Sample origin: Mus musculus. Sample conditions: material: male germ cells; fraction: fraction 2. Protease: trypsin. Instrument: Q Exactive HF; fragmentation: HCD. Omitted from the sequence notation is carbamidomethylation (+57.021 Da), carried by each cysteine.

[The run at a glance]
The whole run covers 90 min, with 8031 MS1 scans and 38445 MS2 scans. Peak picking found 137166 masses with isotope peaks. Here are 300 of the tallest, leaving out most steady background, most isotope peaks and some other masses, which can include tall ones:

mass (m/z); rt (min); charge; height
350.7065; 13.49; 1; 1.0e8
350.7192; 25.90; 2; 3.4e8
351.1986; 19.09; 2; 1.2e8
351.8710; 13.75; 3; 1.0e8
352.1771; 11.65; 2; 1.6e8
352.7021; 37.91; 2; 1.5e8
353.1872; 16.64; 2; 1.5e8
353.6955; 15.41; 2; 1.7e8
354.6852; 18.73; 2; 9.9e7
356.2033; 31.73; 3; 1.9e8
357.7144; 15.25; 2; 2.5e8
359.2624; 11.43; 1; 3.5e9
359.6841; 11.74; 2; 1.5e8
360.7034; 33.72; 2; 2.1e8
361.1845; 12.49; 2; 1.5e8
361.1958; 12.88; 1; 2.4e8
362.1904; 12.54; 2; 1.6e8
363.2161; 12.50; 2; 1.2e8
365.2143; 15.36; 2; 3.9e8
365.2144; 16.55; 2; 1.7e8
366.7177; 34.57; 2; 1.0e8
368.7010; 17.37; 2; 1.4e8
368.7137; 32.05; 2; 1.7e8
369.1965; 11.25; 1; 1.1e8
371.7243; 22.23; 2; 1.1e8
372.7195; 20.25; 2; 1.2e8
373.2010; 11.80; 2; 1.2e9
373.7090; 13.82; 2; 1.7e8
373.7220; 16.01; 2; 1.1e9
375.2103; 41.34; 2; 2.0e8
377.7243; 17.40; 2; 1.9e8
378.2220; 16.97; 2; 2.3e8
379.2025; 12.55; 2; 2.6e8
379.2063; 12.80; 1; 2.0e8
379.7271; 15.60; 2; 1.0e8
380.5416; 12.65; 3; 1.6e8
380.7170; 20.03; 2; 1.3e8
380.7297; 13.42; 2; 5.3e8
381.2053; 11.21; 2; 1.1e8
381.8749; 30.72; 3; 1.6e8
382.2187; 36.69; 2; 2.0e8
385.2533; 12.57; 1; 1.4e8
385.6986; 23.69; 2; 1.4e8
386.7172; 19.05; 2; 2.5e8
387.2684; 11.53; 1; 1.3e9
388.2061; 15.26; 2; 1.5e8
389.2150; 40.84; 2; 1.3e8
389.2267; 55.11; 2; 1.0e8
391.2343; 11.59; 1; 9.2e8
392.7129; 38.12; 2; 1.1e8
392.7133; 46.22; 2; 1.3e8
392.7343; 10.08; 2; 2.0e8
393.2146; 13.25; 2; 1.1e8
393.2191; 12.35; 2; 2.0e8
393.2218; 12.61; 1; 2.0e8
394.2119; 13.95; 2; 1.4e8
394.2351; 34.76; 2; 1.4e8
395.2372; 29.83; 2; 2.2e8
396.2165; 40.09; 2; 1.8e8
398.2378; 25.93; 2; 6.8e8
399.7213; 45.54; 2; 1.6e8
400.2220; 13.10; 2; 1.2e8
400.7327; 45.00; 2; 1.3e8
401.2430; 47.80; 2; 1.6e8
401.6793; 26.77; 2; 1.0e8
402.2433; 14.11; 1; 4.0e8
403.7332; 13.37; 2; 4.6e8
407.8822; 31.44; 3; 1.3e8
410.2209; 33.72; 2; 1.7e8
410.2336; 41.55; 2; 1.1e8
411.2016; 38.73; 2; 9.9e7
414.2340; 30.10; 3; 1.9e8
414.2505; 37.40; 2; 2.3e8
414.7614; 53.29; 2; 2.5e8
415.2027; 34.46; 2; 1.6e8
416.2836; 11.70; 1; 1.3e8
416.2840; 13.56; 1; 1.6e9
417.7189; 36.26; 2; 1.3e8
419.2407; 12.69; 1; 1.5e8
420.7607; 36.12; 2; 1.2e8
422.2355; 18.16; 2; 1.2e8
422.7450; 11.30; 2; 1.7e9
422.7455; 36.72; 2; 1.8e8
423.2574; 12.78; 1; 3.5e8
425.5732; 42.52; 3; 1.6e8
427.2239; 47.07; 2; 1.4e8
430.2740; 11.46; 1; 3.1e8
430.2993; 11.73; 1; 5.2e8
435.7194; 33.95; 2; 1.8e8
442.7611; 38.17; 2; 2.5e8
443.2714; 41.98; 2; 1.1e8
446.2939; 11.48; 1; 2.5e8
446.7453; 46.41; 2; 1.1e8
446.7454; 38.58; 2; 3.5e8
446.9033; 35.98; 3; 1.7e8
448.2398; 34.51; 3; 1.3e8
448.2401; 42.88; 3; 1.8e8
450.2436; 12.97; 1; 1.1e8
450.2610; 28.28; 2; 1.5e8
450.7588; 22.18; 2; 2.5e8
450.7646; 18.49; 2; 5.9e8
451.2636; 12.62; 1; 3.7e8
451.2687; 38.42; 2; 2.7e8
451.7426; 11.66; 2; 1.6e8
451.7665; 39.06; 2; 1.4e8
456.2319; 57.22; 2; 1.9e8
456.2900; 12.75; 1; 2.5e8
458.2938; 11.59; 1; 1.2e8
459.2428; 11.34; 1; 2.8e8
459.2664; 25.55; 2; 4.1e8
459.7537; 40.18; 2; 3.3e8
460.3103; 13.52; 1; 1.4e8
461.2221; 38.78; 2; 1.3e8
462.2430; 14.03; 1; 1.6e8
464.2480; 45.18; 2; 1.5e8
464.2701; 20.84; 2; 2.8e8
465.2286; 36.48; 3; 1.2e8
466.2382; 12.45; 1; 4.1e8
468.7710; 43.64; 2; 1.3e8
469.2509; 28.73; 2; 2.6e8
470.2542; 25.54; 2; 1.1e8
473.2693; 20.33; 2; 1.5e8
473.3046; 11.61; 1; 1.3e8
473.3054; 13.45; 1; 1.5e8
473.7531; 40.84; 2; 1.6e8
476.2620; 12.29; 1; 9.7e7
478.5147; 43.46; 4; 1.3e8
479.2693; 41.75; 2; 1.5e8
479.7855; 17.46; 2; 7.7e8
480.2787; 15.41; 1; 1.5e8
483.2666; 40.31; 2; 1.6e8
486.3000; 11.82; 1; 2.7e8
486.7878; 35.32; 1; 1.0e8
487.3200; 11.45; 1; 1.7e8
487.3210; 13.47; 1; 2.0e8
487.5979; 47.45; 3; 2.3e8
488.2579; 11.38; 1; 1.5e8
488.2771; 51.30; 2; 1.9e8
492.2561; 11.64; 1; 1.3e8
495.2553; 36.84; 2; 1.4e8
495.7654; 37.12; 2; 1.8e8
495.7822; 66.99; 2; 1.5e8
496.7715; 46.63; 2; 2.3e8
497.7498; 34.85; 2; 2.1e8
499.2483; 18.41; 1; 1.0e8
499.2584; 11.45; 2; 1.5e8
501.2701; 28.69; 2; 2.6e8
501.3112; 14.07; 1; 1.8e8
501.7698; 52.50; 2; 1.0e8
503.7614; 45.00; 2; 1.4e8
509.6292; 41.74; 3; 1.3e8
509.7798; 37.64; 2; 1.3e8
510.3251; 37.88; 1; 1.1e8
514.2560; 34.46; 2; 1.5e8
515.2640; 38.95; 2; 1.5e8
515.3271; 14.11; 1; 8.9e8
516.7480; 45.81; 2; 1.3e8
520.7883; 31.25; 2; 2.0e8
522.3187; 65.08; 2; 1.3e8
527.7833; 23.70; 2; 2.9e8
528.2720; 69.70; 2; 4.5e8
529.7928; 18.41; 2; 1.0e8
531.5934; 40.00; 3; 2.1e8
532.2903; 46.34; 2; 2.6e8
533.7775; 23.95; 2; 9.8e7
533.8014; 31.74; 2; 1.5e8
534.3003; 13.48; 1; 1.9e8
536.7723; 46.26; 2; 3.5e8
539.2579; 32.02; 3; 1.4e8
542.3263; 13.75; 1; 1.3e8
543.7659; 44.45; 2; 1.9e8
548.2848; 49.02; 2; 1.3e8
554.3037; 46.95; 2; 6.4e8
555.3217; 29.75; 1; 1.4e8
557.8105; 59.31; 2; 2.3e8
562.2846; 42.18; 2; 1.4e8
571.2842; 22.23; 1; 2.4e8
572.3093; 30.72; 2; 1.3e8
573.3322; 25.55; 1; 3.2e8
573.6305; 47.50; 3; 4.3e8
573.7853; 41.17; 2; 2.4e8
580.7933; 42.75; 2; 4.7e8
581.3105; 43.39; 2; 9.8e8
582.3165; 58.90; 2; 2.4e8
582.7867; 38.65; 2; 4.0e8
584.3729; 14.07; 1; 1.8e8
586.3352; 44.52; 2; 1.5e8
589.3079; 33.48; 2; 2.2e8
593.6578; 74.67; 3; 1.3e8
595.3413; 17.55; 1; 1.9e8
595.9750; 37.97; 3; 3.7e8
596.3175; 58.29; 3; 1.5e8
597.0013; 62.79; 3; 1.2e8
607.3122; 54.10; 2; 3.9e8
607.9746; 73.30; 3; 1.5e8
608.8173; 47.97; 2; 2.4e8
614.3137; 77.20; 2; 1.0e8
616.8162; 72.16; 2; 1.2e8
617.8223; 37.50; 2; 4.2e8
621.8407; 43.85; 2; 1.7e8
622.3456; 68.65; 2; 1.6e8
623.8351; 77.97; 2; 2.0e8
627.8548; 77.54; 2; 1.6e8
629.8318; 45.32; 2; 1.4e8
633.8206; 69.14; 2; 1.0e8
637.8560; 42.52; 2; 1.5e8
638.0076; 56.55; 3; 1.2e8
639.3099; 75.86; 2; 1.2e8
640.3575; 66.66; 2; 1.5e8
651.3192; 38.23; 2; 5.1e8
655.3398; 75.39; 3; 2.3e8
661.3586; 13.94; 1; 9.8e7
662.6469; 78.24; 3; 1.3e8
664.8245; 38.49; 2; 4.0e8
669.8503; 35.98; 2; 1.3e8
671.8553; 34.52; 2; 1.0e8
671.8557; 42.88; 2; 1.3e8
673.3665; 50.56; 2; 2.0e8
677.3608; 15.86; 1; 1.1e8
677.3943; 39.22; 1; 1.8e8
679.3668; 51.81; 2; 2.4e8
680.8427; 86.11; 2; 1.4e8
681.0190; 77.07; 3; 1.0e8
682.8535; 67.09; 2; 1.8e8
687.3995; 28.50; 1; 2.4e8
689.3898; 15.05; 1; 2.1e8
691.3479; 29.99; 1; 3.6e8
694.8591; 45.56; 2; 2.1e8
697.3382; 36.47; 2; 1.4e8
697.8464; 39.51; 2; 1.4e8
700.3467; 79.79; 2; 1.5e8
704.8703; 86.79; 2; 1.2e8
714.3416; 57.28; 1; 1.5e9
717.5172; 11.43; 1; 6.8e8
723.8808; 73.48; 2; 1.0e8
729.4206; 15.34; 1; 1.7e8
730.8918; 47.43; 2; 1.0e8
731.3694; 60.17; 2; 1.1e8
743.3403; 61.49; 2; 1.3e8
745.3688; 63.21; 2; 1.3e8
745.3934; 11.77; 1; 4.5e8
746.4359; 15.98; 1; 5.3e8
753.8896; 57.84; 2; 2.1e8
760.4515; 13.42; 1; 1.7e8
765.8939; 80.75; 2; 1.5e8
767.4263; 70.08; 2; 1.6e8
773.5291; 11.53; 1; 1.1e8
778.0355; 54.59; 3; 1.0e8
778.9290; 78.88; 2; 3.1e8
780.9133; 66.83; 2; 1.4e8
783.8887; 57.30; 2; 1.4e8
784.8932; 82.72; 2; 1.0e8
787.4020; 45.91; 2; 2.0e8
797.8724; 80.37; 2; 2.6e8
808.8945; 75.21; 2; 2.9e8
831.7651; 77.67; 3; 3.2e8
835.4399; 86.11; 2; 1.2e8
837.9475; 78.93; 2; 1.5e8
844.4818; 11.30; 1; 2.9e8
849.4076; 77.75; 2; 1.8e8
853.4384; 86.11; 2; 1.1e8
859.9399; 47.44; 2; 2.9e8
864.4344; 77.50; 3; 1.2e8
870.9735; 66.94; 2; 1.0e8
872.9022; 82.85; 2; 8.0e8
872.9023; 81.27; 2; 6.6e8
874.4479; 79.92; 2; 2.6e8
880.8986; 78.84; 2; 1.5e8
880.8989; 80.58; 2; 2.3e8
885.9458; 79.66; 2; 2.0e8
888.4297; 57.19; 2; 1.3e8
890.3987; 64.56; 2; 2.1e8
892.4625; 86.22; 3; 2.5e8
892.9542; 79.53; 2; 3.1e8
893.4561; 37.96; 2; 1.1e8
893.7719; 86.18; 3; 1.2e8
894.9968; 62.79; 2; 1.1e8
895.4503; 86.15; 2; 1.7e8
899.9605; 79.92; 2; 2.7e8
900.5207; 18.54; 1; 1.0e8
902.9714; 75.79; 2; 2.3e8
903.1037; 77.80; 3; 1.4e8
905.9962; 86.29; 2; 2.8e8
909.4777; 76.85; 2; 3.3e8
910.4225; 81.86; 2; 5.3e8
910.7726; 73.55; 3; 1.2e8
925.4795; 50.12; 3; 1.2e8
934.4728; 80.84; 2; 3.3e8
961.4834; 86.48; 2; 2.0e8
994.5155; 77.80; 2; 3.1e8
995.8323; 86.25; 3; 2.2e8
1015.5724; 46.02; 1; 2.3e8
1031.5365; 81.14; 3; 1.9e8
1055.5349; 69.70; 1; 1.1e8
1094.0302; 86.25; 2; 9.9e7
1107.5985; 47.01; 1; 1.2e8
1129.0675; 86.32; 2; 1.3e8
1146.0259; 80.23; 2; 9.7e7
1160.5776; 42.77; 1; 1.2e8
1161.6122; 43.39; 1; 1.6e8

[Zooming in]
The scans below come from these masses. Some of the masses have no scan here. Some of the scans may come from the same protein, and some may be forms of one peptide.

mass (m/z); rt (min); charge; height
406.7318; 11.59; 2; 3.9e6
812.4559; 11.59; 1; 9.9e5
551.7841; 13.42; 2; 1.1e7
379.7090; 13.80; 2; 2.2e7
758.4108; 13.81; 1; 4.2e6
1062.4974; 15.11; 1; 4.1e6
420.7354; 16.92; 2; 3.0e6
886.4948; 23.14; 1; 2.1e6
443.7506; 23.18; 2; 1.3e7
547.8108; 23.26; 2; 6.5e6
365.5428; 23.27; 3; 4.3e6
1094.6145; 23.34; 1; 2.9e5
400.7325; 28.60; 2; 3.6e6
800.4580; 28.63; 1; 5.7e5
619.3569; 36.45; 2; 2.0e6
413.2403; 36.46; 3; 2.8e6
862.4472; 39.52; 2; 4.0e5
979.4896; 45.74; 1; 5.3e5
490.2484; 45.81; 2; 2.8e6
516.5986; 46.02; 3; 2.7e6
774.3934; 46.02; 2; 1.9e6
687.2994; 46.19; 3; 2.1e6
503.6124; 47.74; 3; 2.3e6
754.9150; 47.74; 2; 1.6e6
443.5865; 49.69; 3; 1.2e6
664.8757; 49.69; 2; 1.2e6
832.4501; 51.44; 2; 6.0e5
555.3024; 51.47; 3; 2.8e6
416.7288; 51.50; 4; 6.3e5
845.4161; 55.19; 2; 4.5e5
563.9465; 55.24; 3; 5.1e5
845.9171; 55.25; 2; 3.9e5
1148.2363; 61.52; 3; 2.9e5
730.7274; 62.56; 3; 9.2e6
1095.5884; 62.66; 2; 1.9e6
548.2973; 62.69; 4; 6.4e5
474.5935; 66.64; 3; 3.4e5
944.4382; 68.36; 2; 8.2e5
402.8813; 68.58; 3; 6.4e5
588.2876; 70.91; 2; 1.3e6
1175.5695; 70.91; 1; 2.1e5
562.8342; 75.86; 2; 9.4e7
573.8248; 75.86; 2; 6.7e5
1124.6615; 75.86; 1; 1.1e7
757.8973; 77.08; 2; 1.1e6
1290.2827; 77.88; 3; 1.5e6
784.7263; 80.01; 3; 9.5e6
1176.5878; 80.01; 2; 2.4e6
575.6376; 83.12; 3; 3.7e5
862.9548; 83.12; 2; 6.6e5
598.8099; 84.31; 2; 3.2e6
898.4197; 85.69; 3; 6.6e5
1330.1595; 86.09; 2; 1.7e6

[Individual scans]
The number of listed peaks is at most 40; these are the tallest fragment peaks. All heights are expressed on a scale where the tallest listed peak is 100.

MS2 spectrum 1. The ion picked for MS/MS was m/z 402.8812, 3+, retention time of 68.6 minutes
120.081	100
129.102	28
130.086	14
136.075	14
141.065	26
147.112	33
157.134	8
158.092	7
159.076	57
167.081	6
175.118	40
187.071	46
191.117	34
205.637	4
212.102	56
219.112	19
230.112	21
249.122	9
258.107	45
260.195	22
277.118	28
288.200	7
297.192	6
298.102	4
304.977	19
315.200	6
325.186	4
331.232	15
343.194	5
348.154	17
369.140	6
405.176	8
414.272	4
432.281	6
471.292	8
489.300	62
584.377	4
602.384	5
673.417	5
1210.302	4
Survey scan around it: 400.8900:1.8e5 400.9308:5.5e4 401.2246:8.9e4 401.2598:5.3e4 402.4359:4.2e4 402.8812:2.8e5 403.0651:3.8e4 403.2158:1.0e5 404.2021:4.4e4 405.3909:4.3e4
Marked peaks:
120.081 immonium F
489.300 y5
159.076 a2
187.071 b2
258.107 b3
191.117 int(AF-CO)
147.112 y1
129.102 y1-H2O
277.118 int(FE)
260.195 y2
230.112 a3
219.112 int(AF)
348.154 int(AFE)
331.232 y3
130.086 y1-NH3
249.122 int(FE-CO)
471.292 y5-H2O
405.176 b4
432.281 y4
673.417 y7
602.384 y6
343.194 int(ALGT)
414.272 y4-H2O
584.377 y6-H2O
Proposed peptide: DAAFEALGTALK (confident)

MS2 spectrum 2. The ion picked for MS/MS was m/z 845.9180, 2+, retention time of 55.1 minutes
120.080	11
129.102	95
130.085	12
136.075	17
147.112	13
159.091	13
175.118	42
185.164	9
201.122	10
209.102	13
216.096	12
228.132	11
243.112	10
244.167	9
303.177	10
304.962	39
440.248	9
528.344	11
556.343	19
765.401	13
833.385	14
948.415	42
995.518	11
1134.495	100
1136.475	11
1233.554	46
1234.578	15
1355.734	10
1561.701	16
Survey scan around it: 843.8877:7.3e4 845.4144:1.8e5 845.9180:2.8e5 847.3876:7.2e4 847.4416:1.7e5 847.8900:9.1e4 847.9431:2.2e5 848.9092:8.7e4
Marked peaks:
1134.495 y9
1233.554 y10
948.415 y8
175.118 y1
556.343 b5
833.385 y7
159.091 immonium W
216.096 int(TN)
528.344 a5
228.132 int(NL)
440.248 b4-NH3
Proposed peptide: KTNLVWDEASGQWR selected as M+1 (fairly confident)

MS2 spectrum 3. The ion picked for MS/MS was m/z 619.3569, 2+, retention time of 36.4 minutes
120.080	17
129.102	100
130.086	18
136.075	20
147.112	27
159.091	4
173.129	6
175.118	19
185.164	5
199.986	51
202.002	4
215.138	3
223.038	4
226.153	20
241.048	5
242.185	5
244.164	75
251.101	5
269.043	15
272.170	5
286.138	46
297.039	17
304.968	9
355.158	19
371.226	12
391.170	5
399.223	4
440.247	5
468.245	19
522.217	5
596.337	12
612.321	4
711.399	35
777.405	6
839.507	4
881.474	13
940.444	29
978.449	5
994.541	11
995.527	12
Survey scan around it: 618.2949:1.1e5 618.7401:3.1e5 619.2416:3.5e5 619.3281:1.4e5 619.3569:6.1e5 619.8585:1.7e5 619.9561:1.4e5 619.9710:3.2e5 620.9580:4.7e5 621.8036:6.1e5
Marked peaks:
129.102 y1-H2O
244.164 y2
286.138 b3
711.399 y7
147.112 y1
226.153 y2-H2O
468.245 int(PAGEI)
355.158 int(PAGE)
130.086 y1-NH3
881.474 b9
371.226 a4
596.337 y6-H2O
994.541 b10
399.223 b4
839.507 y8
Proposed peptide: IGDLKPAGEIPK (confident)

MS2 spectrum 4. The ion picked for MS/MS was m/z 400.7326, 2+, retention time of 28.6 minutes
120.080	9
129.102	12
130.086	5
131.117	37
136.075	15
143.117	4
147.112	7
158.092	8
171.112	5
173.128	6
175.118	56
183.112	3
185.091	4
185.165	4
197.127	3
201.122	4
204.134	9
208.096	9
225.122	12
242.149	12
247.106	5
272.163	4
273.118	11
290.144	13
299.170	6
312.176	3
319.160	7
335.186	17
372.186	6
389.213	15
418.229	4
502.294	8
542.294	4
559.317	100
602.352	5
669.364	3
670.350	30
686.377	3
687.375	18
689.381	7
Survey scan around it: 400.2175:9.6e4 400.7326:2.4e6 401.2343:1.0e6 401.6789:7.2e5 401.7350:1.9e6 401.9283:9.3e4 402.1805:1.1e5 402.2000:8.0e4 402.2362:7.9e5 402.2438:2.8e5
Marked peaks:
559.317 y5
175.118 y1
670.350 y6-NH3
687.375 y6
335.186 y6-H2O 2+
389.213 y3
290.144 y2
225.122 b2-NH3
242.149 b2
273.118 y2-NH3
158.092 y1-NH3
502.294 y4
299.170 b3
372.186 y3-NH3
171.112 int(GL)
542.294 y5-NH3
143.117 int(GL-CO)
669.364 y6-H2O
Proposed peptide: LQGLVDR (confident)

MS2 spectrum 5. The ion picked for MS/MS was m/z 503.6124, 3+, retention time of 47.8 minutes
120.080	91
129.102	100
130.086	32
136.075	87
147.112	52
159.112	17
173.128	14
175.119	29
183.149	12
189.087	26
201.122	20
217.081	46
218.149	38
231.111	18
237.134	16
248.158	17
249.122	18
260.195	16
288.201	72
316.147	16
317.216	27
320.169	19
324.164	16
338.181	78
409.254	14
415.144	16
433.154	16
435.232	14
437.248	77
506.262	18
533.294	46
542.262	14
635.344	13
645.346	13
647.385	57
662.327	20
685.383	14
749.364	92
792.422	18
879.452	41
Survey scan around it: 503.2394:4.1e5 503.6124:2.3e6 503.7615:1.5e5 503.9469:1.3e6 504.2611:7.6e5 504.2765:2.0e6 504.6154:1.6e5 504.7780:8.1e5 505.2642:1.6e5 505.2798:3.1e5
Marked peaks:
129.102 y1-H2O
749.364 y7
338.181 b3
437.248 b4
647.385 b6
147.112 y1
533.294 y5
217.081 int(SE)
218.149 y2
130.086 y1-NH3
317.216 y3
189.087 int(SE-CO)
201.122 b2
662.327 y6
320.169 b3-H2O
159.112 y3 2+
316.147 int(SEV)
324.164 int(SHV)
237.134 int(HV)
433.154 int(SESE)
173.128 a2
409.254 a4
Proposed peptide: LSHVPLISESEVAK (confident)

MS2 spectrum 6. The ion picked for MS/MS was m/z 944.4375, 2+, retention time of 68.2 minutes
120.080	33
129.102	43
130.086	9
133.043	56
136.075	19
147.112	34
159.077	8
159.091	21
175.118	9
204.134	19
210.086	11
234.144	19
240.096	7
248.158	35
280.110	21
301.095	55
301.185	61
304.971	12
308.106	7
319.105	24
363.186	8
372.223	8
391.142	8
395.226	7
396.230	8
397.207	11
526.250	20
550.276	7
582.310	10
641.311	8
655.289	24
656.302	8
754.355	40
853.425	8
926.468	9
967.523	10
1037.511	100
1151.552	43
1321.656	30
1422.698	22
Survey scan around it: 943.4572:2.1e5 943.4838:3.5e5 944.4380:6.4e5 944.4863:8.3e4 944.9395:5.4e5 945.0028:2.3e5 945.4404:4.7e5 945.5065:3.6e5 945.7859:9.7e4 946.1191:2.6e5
Marked peaks:
1037.511 y9
133.043 immonium C(cam)
301.095 b3-H2O
1151.552 y10
129.102 y1-H2O
754.355 y6
147.112 y1
120.080 immonium F
1321.656 y12
319.105 b3
655.289 y5
1422.698 y13
280.110 int(CF-CO)
526.250 y4
234.144 y2
136.075 immonium Y
397.207 y3
130.086 y1-NH3
159.077 b2
853.425 y7
641.311 int(PSVVEE)
308.106 int(CF)
Proposed peptide: ASCFTGLNPSVVEEYSK (confident)

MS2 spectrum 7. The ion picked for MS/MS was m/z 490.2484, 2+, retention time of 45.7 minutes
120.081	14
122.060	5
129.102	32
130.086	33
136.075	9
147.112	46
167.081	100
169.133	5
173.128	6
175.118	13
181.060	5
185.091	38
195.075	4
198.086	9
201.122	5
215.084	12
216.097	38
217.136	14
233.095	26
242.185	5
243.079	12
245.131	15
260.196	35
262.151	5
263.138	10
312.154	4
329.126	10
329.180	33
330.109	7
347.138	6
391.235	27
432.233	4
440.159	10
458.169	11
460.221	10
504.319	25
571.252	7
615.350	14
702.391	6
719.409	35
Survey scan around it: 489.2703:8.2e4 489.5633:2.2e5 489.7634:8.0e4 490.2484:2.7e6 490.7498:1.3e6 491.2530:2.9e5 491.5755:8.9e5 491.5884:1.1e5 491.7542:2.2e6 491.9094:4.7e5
Marked peaks:
147.112 y1
216.097 int(SQ)
260.196 y2
719.409 y6
329.180 int(SQL)
130.086 y1-NH3
129.102 y1-H2O
391.235 y3
233.095 a2
504.319 y4
245.131 int(LM)
615.350 y5-NH3
217.136 int(LM-CO)
243.079 b2-H2O
458.169 b4-H2O
329.126 int(MSQ-H2O)
460.221 int(MSQL)
198.086 int(SQ-H2O)
330.109 b3-H2O
571.252 b5-H2O
347.138 int(MSQ)
242.185 y2-H2O
Proposed peptide: EMSQLMLK (confident)

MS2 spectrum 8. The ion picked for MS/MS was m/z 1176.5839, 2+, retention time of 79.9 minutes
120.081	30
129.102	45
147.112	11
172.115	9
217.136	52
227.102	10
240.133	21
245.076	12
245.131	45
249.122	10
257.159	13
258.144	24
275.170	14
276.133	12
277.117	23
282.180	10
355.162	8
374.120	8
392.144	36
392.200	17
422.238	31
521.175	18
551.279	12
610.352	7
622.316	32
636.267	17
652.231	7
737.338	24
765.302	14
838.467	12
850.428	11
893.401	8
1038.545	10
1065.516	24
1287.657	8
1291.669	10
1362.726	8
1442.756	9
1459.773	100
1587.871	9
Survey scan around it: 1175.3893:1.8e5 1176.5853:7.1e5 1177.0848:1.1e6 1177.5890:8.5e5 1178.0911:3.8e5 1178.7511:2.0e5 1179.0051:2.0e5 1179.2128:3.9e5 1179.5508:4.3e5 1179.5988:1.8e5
Marked peaks:
1459.773 y13
217.136 a2
129.102 y1-H2O
245.131 b2
392.144 int(FED)
622.316 y5
422.238 y3
120.081 immonium F
1065.516 y9
258.144 y2-NH3
737.338 y6
277.117 int(FE)
392.200 b3
636.267 b5
275.170 y2
765.302 b6
257.159 y2-H2O
245.076 int(ED)
276.133 int(FQ)
551.279 y4
850.428 y7
147.112 y1
249.122 int(FE-CO)
282.180 int(PAL)
1291.669 y11
1442.756 y13-NH3
1587.871 y14
893.401 b7
1362.726 y12
1287.657 b11
374.120 int(EDE)
610.352 int(PALLSQ)
Proposed peptide: MIFEDEKPALLSQIDAEFQK (confident)

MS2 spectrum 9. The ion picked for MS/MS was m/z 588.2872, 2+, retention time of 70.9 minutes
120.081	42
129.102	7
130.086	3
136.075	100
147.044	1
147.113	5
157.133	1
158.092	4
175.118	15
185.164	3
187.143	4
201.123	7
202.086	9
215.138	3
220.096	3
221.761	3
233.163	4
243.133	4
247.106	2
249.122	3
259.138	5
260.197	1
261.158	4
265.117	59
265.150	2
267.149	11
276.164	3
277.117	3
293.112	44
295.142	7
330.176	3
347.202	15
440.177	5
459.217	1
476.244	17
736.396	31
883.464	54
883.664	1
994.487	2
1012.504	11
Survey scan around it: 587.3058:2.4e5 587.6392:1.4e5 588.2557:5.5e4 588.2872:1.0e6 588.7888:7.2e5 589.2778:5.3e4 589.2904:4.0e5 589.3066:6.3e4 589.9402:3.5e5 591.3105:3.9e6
Marked peaks:
136.075 immonium Y
265.117 a2
883.464 y7
293.112 b2
120.081 immonium F
736.396 y6
476.244 y4
347.202 y3
175.118 y1
267.149 int(FF-CO)
1012.504 y8
295.142 int(FF)
440.177 b3
259.138 y2-NH3
158.092 y1-NH3
261.158 int(FL)
243.133 int(LE)
233.163 int(FL-CO)
249.122 int(EF-CO)
330.176 y3-NH3
215.138 int(LE-CO)
277.117 int(EF)
276.164 y2
994.487 y8-H2O
459.217 y4-NH3
Proposed peptide: YEFFLEATR (confident)

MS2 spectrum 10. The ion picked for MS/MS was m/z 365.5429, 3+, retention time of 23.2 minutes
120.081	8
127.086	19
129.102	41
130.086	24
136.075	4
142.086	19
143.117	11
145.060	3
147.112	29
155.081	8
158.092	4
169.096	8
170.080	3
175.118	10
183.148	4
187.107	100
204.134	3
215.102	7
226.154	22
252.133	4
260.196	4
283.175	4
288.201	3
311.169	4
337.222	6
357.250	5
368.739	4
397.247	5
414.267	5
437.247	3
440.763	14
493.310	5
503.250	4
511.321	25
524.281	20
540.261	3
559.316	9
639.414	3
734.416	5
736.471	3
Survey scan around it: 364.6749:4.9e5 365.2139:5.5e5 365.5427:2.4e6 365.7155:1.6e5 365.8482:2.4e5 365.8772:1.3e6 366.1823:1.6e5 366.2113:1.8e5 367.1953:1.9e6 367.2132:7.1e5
Marked peaks:
187.107 a2
129.102 y1-H2O
147.112 y1
511.321 y5
130.086 y1-NH3
226.154 int(PK)
127.086 int(GP-CO)
440.763 y9 2+
155.081 int(GP)
215.102 b2
397.247 y8 2+
414.267 y4
357.250 y3
283.175 int(GPK)
252.133 int(PGP)
368.739 y7 2+
260.196 y2
639.414 y6
145.060 int(SG)
736.471 y7
Proposed peptide: DVSGPKPGPLK (confident)

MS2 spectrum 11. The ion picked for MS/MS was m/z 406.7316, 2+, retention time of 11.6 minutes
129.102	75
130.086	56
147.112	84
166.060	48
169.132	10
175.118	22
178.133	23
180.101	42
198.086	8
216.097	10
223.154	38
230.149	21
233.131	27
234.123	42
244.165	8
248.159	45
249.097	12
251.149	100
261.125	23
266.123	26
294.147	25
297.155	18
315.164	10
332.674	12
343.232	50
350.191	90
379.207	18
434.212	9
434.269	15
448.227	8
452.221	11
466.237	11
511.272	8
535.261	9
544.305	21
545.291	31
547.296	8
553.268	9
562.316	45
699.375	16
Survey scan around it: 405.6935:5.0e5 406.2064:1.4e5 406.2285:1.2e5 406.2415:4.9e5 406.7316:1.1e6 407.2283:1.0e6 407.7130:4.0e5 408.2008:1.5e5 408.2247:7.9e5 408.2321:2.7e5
Marked peaks:
251.149 b2
350.191 y6 2+
147.112 y1
129.102 y1-H2O
130.086 y1-NH3
248.159 y2
562.316 y5
223.154 a2
545.291 y5-NH3
266.123 int(HQ)
544.305 y5-H2O
230.149 y2-H2O
379.207 b3
297.155 int(QSV-H2O)
699.375 y6
452.221 int(HQSV)
466.237 b4
216.097 int(QS)
315.164 int(QSV)
198.086 int(QS-H2O)
448.227 b4-H2O
547.296 b5-H2O
Proposed peptide: LHQSVTK (confident)

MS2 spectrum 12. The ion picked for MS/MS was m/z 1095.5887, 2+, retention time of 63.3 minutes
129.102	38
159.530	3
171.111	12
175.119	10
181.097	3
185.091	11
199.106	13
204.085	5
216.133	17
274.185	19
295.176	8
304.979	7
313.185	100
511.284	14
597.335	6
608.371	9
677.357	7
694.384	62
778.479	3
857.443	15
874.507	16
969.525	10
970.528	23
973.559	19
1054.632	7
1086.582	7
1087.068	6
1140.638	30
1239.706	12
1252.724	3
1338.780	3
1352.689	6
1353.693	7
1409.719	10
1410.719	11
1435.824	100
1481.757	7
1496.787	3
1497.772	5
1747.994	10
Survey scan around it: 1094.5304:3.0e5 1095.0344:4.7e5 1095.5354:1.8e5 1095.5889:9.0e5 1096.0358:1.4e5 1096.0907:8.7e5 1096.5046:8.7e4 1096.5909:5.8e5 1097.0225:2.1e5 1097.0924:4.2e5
Marked peaks:
1435.824 y13
313.185 int(PSK)
694.384 y6
1140.638 y10
970.528 y8
973.559 y18 2+
274.185 y2
216.133 int(SK)
874.507 y16 2+
857.443 y7
511.284 int(PTPSK)
199.106 int(PT)
1239.706 y11
171.111 int(GI)
185.091 int(PS)
1747.994 y16
175.119 y1
608.371 int(PSKPVV)
295.176 int(PSK-H2O)
677.357 y6-NH3
1086.582 precursor-H2O 2+
597.335 y5
1087.068 precursor-NH3 2+
181.097 int(PT-H2O)
1496.787 b14
1338.780 y12
Proposed peptide: EDPTPSKPVVGIIYPPPEVR (confident)

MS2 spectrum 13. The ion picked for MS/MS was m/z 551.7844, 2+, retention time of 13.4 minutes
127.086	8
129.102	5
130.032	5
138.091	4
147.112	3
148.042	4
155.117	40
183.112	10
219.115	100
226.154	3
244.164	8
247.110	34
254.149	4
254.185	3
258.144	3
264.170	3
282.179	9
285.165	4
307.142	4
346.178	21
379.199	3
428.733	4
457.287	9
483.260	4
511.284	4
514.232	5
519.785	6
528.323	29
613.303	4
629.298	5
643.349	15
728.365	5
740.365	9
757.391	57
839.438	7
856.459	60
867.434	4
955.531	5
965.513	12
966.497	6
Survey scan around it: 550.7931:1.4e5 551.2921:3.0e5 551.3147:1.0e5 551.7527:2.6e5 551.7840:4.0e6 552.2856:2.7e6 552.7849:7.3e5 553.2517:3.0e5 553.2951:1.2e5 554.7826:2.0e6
Marked peaks:
219.115 a2
856.459 y7
247.110 b2
183.112 b2-CH4SO
839.438 y7-NH3
519.785 precursor-CH4SO 2+
129.102 y1-H2O
955.531 y8
428.733 y7 2+
147.112 y1
264.170 y4-H2O 2+
Proposed peptide: M(ox)VSHSELRK (doubtful)

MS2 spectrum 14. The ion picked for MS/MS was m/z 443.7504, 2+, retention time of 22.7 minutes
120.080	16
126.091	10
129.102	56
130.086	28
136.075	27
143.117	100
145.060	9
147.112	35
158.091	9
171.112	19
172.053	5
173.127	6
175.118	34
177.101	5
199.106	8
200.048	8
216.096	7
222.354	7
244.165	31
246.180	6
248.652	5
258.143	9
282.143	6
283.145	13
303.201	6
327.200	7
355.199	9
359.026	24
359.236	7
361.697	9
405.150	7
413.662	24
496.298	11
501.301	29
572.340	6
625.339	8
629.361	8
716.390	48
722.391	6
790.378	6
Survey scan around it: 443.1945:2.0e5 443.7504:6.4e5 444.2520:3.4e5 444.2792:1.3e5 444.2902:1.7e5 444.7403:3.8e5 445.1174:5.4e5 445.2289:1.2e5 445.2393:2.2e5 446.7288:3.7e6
Marked peaks:
143.117 a2
129.102 y1-H2O
716.390 y8
147.112 y1
501.301 y5
130.086 y1-NH3
171.112 b2
145.060 int(SG)
258.143 b3
629.361 y7
199.106 int(PT)
216.096 int(SGA)
303.201 y3
246.180 y2
572.340 y6
Proposed peptide: GISGAPTGVK (confident)

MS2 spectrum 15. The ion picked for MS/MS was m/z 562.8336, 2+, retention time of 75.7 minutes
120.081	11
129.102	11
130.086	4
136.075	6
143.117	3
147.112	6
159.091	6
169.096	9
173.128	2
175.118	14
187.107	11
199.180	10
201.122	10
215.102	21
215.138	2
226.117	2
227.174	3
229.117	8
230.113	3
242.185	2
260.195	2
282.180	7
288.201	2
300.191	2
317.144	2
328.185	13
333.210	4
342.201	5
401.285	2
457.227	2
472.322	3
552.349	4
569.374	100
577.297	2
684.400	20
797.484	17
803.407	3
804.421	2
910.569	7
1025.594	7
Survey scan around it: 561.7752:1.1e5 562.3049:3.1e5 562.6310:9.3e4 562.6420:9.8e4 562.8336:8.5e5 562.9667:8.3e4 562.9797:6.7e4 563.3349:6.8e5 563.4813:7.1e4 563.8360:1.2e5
Marked peaks:
569.374 y5
215.102 b2
684.400 y6
797.484 y7
175.118 y1
328.185 b3
187.107 a2
201.122 int(DI-CO)
199.180 int(IL-CO)
169.096 int(PA)
229.117 int(DI)
910.569 y8
1025.594 y9
282.180 int(PAL)
342.201 int(DIL)
552.349 y5-NH3
227.174 int(IL)
472.322 y4
300.191 a3
401.285 y3
288.201 y2
457.227 int(DILD)
Proposed peptide: VDILDPALLR (confident)

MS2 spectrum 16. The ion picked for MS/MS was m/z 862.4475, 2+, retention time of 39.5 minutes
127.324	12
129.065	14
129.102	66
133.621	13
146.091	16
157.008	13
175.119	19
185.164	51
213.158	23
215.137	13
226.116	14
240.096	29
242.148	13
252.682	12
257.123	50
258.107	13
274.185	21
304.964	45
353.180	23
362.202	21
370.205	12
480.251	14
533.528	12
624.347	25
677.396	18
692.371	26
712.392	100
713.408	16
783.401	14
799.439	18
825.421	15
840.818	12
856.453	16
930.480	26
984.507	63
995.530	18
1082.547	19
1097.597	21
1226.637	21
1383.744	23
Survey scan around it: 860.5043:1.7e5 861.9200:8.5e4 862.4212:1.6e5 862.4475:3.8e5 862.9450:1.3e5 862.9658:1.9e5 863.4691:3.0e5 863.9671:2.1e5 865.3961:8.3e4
Marked peaks:
712.392 y7
129.102 y1-H2O
984.507 y11
257.123 b2
240.096 b2-NH3
353.180 b3-NH3
1097.597 y12
362.202 y3
1226.637 y13
799.439 y8
856.453 y9
480.251 b4-H2O
242.148 int(LGA)
370.205 b3
Proposed peptide: QQLQELGAGSPGPVTNK (confident)

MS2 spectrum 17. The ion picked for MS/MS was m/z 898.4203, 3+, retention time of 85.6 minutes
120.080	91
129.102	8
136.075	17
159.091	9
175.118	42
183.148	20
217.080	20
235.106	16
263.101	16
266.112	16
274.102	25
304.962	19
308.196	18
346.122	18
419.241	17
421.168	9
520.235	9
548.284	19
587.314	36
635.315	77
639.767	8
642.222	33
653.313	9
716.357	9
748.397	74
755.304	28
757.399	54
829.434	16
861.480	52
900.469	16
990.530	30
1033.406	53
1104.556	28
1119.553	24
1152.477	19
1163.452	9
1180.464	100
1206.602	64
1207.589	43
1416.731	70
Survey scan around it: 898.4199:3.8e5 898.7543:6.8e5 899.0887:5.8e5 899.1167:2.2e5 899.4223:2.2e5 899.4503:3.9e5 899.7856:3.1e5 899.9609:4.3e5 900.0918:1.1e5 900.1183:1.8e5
Marked peaks:
1180.464 b9
120.080 immonium F
635.315 y5
748.397 y6
1416.731 y12
1206.602 y10
757.399 y13 2+
1033.406 b8
861.480 y7
175.118 y1
642.222 b5
990.530 y8
755.304 b6
1119.553 y9
217.080 int(SE)
1152.477 a9
548.284 y4
346.122 int(SEE)
308.196 int(PPL)
136.075 immonium Y
419.241 y3
263.101 int(DF)
235.106 int(DF-CO)
653.313 int(PPLSEE)
1163.452 b9-NH3
Proposed peptide: NTCEHIYDFPPLSEELISEMIR (confident)

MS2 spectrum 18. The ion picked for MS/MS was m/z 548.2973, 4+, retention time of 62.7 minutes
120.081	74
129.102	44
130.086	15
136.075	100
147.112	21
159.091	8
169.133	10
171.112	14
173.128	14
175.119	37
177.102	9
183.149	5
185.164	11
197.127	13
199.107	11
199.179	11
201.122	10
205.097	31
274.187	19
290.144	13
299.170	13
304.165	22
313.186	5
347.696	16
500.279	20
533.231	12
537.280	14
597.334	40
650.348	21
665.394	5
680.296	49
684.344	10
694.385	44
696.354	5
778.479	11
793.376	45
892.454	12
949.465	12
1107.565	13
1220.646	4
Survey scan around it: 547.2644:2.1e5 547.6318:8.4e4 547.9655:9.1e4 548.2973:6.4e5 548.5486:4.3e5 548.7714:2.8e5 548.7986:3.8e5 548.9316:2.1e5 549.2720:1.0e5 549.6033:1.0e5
The same neutral mass as scan 12, in a different charge state. Shared peaks include scan 12's y1, y2, y5 and y6.
Marked peaks:
136.075 immonium Y
694.385 y6
597.334 y5
175.119 y1
500.279 y4
274.187 y2
347.696 y6 2+
299.170 y5 2+
1107.565 b11
313.186 int(PSK)
1220.646 b12
Proposed peptide: EDPTPSKPVVGIIYPPPEVR (fairly confident)

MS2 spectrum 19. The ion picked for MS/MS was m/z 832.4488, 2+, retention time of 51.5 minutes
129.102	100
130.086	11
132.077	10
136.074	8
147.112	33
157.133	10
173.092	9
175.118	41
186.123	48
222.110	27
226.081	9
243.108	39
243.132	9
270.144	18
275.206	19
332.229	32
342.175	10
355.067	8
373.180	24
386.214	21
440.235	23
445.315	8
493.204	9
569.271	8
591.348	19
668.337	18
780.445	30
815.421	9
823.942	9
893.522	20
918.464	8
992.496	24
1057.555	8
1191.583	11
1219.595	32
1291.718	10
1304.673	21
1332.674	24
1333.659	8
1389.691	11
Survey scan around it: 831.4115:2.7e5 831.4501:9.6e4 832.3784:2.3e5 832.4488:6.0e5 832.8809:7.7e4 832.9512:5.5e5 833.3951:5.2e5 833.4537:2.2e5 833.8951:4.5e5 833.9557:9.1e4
Marked peaks:
129.102 y1-H2O
147.112 y1
1219.595 b11
332.229 y3
1332.674 b12
373.180 b3
1304.673 a12
386.214 b7-H2O 2+
275.206 y2
130.086 y1-NH3
1389.691 b13
1291.718 y12
823.942 precursor-NH3 2+
918.464 b8
445.315 y4
Proposed peptide: RTDIFGVEETAIGKK (fairly confident)

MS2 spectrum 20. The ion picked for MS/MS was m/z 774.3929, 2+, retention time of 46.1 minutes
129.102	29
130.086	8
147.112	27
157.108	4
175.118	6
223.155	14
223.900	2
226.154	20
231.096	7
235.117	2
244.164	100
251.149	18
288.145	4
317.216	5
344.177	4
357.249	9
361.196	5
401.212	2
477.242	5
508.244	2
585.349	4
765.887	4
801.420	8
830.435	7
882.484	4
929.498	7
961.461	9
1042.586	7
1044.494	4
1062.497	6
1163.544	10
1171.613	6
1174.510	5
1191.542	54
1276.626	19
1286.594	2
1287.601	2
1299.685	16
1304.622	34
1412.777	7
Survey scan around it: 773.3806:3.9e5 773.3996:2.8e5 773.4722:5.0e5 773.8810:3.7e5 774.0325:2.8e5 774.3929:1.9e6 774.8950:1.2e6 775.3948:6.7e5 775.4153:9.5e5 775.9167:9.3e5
Marked peaks:
244.164 y2
1191.542 b10
1304.622 b11
129.102 y1-H2O
147.112 y1
226.154 y2-H2O
1276.626 y11-H2O
1163.544 a10
357.249 y3
961.461 b8
801.420 b7
130.086 y1-NH3
231.096 int(TE)
1062.497 b9
1174.510 b10-NH3
765.887 precursor-NH3 2+
344.177 int(TEL)
585.349 b5
1044.494 b9-H2O
1287.601 b11-NH3
401.212 b7 2+
Proposed peptide: RPFLASECTELPK (confident)

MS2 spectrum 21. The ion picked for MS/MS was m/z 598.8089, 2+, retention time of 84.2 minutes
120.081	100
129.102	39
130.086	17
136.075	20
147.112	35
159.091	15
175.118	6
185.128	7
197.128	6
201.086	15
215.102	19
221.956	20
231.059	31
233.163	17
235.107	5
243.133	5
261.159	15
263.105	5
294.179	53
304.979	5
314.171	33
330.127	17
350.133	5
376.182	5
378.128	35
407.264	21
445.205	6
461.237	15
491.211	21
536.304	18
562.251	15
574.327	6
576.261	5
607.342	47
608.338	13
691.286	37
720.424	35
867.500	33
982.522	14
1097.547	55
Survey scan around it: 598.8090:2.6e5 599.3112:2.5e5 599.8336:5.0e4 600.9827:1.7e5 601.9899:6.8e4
Marked peaks:
120.081 immonium F
1097.547 y9
294.179 y2
607.342 y5
129.102 y1-H2O
147.112 y1
378.128 int(N(deam)DF)
720.424 y6
867.500 y7
314.171 int(LAE)
231.059 int(N(deam)D)
491.211 int(N(deam)DFL)
407.264 y3
215.102 b2
536.304 y4
130.086 y1-NH3
330.127 b3
233.163 int(FL-CO)
261.159 int(FL)
201.086 int(AE)
461.237 int(FLAE)
982.522 y8
185.128 int(LA)
243.133 int(EI)
376.182 int(DFL)
Proposed peptide: VN(deam)DFLAEIFK (confident)

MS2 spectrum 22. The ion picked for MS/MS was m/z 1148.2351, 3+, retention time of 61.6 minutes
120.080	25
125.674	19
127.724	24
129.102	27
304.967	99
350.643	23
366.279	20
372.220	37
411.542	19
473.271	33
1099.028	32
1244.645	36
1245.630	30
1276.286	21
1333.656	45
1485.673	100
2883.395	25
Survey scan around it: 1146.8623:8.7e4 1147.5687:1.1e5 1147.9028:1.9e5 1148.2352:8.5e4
Marked peaks:
1333.656 y13
372.220 y3
1244.645 b12
473.271 y4
1099.028 y21 2+
129.102 y1-H2O
120.080 immonium F
Proposed peptide: ESSSSKPVVFPVPPPDDLTQPSSQSSTSVTPQK selected as M+2 (tentative)

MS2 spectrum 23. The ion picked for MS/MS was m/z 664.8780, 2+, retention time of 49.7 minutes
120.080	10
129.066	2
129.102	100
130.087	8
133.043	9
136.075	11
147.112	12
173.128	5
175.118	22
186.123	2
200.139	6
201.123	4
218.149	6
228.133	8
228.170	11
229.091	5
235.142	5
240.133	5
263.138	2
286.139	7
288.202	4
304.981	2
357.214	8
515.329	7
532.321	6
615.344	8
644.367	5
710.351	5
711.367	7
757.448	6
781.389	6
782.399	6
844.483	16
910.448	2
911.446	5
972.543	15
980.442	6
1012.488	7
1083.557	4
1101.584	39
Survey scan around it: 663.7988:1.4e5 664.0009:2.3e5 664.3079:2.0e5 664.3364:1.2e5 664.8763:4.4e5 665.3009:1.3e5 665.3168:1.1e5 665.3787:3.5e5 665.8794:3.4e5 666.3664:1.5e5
Marked peaks:
1101.584 y9
175.118 y1
844.483 y7
972.543 y8
228.170 b2
615.344 y10 2+
357.214 b3
515.329 y4
757.448 y6
911.446 b8-NH3
644.367 y5
288.202 y2
Proposed peptide: VKEQSLENLIR (confident)

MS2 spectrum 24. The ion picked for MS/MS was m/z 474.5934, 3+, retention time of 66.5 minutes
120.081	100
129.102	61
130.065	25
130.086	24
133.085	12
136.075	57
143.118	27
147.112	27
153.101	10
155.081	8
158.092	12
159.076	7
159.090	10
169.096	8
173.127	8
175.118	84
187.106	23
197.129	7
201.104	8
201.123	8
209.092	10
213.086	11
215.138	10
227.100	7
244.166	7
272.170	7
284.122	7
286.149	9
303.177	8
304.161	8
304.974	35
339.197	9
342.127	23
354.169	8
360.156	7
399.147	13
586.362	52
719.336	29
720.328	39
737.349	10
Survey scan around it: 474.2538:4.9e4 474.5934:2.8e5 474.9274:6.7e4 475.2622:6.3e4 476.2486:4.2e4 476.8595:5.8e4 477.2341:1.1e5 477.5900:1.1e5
Marked peaks:
175.118 y1
586.362 y5
720.328 b7-NH3
719.336 b7-H2O
342.127 int(PED)
399.147 int(GPED)
158.092 y1-NH3
737.349 b7
209.092 b2-NH3
286.149 y2-NH3
339.197 b3
303.177 y2
284.122 int(GPE)
Proposed peptide: QPIGPEDVLGLQR (fairly confident)

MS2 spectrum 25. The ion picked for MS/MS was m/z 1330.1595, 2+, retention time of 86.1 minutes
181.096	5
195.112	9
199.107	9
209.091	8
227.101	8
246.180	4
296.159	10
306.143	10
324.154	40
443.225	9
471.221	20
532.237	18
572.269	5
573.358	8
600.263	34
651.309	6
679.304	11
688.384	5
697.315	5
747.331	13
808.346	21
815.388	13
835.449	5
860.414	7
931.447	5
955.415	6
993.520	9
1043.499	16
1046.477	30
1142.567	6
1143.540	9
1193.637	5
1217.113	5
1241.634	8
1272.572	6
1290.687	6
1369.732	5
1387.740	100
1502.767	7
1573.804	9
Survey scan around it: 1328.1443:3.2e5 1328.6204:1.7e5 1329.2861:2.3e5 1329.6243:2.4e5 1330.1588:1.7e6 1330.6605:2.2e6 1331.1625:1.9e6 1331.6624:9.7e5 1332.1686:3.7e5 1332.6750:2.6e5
Marked peaks:
1387.740 y13
324.154 b3
600.263 int(PPEFE)
808.346 b7-H2O
471.221 int(PPEF)
532.237 b5-H2O
747.331 int(PPEFEF)
679.304 b6-H2O
306.143 b3-H2O
296.159 a3
199.107 a2
1573.804 y15
195.112 int(PP)
993.520 y9
209.091 b2-H2O
227.101 b2
573.358 y5
1502.767 y14
1290.687 y12
955.415 b8-H2O
1272.572 b11
1369.732 y13-H2O
1217.113 y22 2+
688.384 y6
835.449 y7
697.315 b6
1193.637 y11
246.180 y2
Proposed peptide: EPPPEFEFIADPPSISAFDLDVVK (confident)

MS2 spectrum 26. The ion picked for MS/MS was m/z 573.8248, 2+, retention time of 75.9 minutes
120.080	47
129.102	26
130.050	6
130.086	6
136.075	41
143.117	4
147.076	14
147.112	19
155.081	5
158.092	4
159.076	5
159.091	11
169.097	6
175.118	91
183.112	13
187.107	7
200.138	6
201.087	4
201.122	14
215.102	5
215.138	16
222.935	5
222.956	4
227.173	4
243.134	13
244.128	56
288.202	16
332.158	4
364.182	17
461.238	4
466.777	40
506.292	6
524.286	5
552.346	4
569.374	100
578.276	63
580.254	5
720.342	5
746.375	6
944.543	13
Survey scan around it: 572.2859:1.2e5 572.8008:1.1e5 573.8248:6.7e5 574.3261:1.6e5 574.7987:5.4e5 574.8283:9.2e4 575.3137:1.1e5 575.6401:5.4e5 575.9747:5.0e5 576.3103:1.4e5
Relative to scan 15, the neutral mass is about 21.98 Da heavier. Shared peaks include scan 15's b2, y1, y2 and y5.
Marked peaks:
569.374 y5
175.118 y1
578.276 b5
466.777 y8 2+
364.182 int(ILD(na))
288.202 y2
187.107 a2
169.097 int(PA)
215.102 b2
524.286 y9 2+
552.346 y5-NH3
158.092 y1-NH3
227.173 int(IL)
461.238 int(ILD(na)P)
Proposed peptide: VDILDPALLR + a sodium ion in place of a proton (+21.982 Da) (site open) (fairly confident)

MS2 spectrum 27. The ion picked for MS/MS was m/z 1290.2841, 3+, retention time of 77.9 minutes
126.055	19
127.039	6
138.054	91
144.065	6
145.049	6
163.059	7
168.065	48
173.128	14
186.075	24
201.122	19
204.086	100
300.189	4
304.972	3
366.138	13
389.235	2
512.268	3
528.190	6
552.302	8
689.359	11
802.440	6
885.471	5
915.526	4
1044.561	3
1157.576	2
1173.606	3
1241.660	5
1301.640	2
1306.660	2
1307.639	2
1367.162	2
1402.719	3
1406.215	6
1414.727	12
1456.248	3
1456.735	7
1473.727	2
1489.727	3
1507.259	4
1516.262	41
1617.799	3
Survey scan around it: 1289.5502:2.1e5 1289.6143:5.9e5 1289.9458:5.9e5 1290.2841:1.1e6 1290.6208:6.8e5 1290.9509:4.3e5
Marked peaks:
204.086 HexNAc oxonium
138.054 HexNAc fragment oxonium
168.065 HexNAc-2H2O oxonium
1516.262 Y1 2+
186.075 HexNAc-H2O oxonium
201.122 b2
173.128 a2
366.138 HexHexNAc oxonium
1414.727 Y0 2+
689.359 y5
552.302 y4
1456.735 y12-NH3
802.440 y6
144.065 HexNAc fragment oxonium
528.190 Hex2HexNAc oxonium
1241.660 b12
885.471 b9
300.189 b3
915.526 y7
1044.561 y8
512.268 b5-H2O
1173.606 y9
1402.719 y11
1617.799 Y2 2+
389.235 y3
Proposed peptide: TVVTEAGNLLKDN(HexNAc2Hex3Fuc1)ATQEEILHYLEK selected as M+2 (fairly confident)

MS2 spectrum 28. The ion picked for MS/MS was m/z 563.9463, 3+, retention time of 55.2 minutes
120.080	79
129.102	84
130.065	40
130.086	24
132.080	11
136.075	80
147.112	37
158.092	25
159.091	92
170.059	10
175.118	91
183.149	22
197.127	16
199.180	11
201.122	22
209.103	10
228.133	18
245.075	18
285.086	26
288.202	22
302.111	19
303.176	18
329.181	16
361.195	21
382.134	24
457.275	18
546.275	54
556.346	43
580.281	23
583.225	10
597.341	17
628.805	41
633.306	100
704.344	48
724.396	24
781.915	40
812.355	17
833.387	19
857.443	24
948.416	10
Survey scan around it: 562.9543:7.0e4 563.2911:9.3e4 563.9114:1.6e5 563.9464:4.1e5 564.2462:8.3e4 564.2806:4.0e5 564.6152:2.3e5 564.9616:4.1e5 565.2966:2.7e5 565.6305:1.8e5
Marked peaks:
633.306 y5
159.091 immonium W
175.118 y1
546.275 y4
704.344 y6
556.346 b5
158.092 y1-NH3
857.443 b7
361.195 y2
833.387 y7
302.111 int(WD)
228.133 int(NL)
245.075 int(DE)
457.275 b4
329.181 int(TNL)
948.416 y8
Proposed peptide: KTNLVWDEASGQWR (confident)

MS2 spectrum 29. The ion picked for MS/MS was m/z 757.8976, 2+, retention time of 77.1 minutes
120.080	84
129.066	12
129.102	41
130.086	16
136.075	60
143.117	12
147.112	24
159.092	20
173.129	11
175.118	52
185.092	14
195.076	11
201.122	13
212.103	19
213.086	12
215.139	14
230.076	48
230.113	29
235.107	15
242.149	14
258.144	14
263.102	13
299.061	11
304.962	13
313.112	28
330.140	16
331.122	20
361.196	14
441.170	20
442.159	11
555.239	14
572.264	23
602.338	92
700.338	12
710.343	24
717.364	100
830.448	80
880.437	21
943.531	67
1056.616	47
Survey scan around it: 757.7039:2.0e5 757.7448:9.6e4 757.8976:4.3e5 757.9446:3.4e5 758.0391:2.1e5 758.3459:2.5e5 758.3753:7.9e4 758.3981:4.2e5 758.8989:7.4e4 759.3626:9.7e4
Marked peaks:
717.364 y5
602.338 y4
830.448 y6
943.531 y7
175.118 y1
230.076 b2
1056.616 y8
230.113 int(TQ)
313.112 b3-H2O
572.264 b5
331.122 b3
159.092 immonium W
441.170 b4-H2O
212.103 int(TQ-H2O)
242.149 int(QL)
555.239 b5-NH3
361.196 y2
700.338 y5-NH3
442.159 b4-NH3
Proposed peptide: DNTQLLIN(deam)QLWR (confident)

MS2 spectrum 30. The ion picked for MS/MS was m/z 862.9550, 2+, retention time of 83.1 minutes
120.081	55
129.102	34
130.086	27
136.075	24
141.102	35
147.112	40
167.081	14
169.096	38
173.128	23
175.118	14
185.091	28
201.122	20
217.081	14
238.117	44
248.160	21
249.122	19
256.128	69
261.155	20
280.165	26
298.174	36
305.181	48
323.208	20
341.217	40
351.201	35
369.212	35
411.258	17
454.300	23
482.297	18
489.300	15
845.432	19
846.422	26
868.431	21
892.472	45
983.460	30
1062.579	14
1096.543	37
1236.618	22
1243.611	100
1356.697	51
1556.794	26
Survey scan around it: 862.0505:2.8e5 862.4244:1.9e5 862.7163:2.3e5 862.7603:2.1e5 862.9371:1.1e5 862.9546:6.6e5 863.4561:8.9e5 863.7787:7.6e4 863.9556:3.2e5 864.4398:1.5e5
Marked peaks:
1243.611 y11
256.128 b3
120.081 immonium F
1356.697 y12
305.181 y3
238.117 b3-H2O
147.112 y1
341.217 a4
169.096 b2
1096.543 y10
298.174 int(PSI)
141.102 a2
351.201 b4-H2O
369.212 b4
129.102 y1-H2O
983.460 y9
185.091 int(PS)
130.086 y1-NH3
280.165 int(PSI-H2O)
454.300 a5
173.128 int(SI-CO)
1236.618 b11
868.431 y8
248.160 y2
201.122 int(SI)
482.297 b5
411.258 int(PSII)
489.300 y5
167.081 int(PS-H2O)
Proposed peptide: APSIIFIDELDAIGTK with a sodium ion in place of a proton (+21.982 Da); the site is not settled (fairly confident)

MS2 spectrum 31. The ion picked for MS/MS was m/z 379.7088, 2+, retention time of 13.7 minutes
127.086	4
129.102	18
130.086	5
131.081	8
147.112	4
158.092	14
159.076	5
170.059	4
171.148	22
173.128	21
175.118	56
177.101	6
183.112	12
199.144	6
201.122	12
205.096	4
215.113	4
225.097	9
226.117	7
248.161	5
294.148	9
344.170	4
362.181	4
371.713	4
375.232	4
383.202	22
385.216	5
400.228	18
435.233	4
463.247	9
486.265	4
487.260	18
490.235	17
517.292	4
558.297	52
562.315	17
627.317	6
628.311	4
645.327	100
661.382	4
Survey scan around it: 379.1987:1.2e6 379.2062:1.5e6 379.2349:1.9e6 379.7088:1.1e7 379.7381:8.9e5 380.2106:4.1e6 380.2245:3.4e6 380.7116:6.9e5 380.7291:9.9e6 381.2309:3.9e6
Marked peaks:
645.327 y6
175.118 y1
558.297 y5
383.202 y3-NH3
173.128 a2
400.228 y3
487.260 y4
158.092 y1-NH3
183.112 b2-H2O
201.122 b2
131.081 int(SA-CO)
226.117 int(PQ)
627.317 y6-H2O
159.076 int(SA)
Proposed peptide: ISASPQR (confident)

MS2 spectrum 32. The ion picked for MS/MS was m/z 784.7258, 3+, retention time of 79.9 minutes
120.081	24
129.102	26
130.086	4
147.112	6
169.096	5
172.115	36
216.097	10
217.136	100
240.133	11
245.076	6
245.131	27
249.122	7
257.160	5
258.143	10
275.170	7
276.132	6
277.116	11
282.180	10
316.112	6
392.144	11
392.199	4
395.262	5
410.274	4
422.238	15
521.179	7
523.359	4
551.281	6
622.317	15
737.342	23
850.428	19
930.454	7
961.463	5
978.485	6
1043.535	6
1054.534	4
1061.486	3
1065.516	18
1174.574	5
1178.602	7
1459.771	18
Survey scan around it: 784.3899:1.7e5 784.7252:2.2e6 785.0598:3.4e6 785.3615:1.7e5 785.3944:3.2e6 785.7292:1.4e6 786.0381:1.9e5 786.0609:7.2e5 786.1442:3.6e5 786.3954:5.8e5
The same neutral mass as scan 8, in a different charge state and at about the same time. Recurring here: scan 8's y2, y3, y4, y5, y6, y7, y9 and y13.
Marked peaks:
217.136 a2
245.131 b2
129.102 y1-H2O
120.081 immonium F
737.342 y6
850.428 y7
1065.516 y9
1459.771 y13
622.317 y5
422.238 y3
392.144 int(FED)
277.116 int(FE)
258.143 y2-NH3
216.097 int(SQ)
282.180 int(PAL)
1178.602 y10
249.122 int(FE-CO)
275.170 y2
316.112 int(DAE)
276.132 int(FQ)
978.485 y8
245.076 int(ED)
147.112 y1
551.281 y4
395.262 int(PALL)
961.463 y8-NH3
169.096 int(PA)
1174.574 b10
257.160 y2-H2O
410.274 int(KPAL)
392.199 b3
130.086 y1-NH3
1054.534 y18 2+
1061.486 b9
Proposed peptide: MIFEDEKPALLSQIDAEFQK (confident)

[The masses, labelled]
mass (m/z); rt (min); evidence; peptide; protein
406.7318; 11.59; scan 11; LHQSVTK; Cog5
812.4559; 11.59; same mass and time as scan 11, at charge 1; LHQSVTK; Cog5
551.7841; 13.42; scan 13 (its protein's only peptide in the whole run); M(ox)VSHSELRK (only a guess); Psph, if the peptide is right (rests on one peptide)
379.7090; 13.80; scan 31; ISASPQR; Dnpep
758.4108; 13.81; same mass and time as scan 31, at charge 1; ISASPQR; Dnpep
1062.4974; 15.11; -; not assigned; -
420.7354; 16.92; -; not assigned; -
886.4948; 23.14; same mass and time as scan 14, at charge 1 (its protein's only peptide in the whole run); GISGAPTGVK; Ercc6 (rests on one peptide)
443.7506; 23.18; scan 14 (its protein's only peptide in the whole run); GISGAPTGVK; Ercc6 (rests on one peptide)
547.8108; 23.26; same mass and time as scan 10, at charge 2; DVSGPKPGPLK; Ckap5
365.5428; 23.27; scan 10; DVSGPKPGPLK; Ckap5
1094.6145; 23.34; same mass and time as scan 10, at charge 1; DVSGPKPGPLK; Ckap5
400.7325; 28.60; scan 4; LQGLVDR; Ttc5
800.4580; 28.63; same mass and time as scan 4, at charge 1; LQGLVDR; Ttc5
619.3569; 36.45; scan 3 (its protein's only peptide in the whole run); IGDLKPAGEIPK; Dennd6a (rests on one peptide)
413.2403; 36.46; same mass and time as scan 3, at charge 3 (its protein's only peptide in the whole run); IGDLKPAGEIPK; Dennd6a (rests on one peptide)
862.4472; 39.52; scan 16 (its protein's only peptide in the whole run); QQLQELGAGSPGPVTNK; Tepsin (rests on one peptide)
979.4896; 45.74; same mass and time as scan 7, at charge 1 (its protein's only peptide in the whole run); EMSQLMLK; Smarcad1 (rests on one peptide)
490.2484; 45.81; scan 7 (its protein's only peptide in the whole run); EMSQLMLK; Smarcad1 (rests on one peptide)
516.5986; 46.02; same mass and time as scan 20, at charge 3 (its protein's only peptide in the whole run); RPFLASECTELPK; Isy1 (rests on one peptide)
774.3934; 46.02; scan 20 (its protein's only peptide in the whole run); RPFLASECTELPK; Isy1 (rests on one peptide)
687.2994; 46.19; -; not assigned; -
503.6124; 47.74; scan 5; LSHVPLISESEVAK; Fbxo38
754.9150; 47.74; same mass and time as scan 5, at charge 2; LSHVPLISESEVAK; Fbxo38
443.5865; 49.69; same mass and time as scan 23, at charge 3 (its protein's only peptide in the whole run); VKEQSLENLIR; Dph5 (rests on one peptide)
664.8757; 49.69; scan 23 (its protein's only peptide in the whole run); VKEQSLENLIR; Dph5 (rests on one peptide)
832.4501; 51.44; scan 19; RTDIFGVEETAIGKK; Sf3a1
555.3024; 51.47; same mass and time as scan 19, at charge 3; RTDIFGVEETAIGKK; Sf3a1
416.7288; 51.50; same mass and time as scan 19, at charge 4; RTDIFGVEETAIGKK; Sf3a1
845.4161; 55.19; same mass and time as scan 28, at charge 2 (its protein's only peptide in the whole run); KTNLVWDEASGQWR; Rrs1 (rests on one peptide)
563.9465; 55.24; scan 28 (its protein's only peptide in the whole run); KTNLVWDEASGQWR; Rrs1 (rests on one peptide)
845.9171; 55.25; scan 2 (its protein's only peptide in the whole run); KTNLVWDEASGQWR selected as M+1; Rrs1 (rests on one peptide)
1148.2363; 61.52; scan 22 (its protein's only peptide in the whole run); ESSSSKPVVFPVPPPDDLTQPSSQSSTSVTPQK selected as M+2 (uncertain); E2f5, if the peptide is right (rests on one peptide)
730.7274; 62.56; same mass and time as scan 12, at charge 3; EDPTPSKPVVGIIYPPPEVR; Sf3a1
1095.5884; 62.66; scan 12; EDPTPSKPVVGIIYPPPEVR; Sf3a1
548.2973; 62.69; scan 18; EDPTPSKPVVGIIYPPPEVR; Sf3a1
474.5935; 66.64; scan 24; QPIGPEDVLGLQR; Unc119
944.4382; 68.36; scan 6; ASCFTGLNPSVVEEYSK; Smc5
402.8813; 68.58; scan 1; DAAFEALGTALK; Ckap5
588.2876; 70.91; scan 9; YEFFLEATR; Fbxo38
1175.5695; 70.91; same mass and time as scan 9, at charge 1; YEFFLEATR; Fbxo38
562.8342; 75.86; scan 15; VDILDPALLR; Psmc3
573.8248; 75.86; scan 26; VDILDPALLR and a sodium ion in place of a proton (+21.982 Da), position not fixed by the fragments; Psmc3
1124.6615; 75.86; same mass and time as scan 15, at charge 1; VDILDPALLR; Psmc3
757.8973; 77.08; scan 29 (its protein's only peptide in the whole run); DNTQLLIN(deam)QLWR; Rrs1 (rests on one peptide)
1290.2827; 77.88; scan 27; TVVTEAGNLLKDN(HexNAc2Hex3Fuc1)ATQEEILHYLEK selected as M+2; Psap
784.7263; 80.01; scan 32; MIFEDEKPALLSQIDAEFQK; Ckap5
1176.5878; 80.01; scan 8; MIFEDEKPALLSQIDAEFQK; Ckap5
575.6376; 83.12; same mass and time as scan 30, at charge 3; APSIIFIDELDAIGTK, carrying a sodium ion in place of a proton (+21.982 Da) at an undetermined site; Psmc3
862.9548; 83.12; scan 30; APSIIFIDELDAIGTK with a sodium ion in place of a proton (+21.982 Da); the site is not settled; Psmc3
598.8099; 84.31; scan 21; VN(deam)DFLAEIFK; Ckap5
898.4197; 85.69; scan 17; NTCEHIYDFPPLSEELISEMIR; Unc119
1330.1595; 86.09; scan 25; EPPPEFEFIADPPSISAFDLDVVK; Sf3a1

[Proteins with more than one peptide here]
- Scans 1, 8, 10, 21 and 32: 4 peptides of Cytoskeleton-associated protein 5 (Ckap5, A2AGT5). These scans cover residues 457-468, 534-544, 792-811 and 1829-1838 of its 2032 residues.
- Scans 2, 28 and 29: 2 peptides of Ribosome biogenesis regulatory protein homolog (Rrs1, Q9CYH6). These scans cover residues 67-78 and 128-141 of its 365 residues.
- Scans 5 and 9: 2 peptides of F-box only protein 38 (Fbxo38, Q8BMI0). These scans cover residues 881-894 and 1068-1076 of its 1194 residues.
- Scans 12, 18, 19 and 25: 3 peptides of Splicing factor 3A subunit 1 (Sf3a1, Q8K4Z5). These scans cover residues 31-50, 145-168 and 471-485 of its 791 residues.
- Scans 15, 26 and 30: 2 peptides of 26S proteasome regulatory subunit 6A (Psmc3, O88685). These scans cover residues 282-297 and 338-347 of its 442 residues.
- Scans 17 and 24: 2 peptides of Protein unc-119 homolog A (Unc119, Q9Z2R6). These scans cover residues 58-70 and 188-209 of its 240 residues.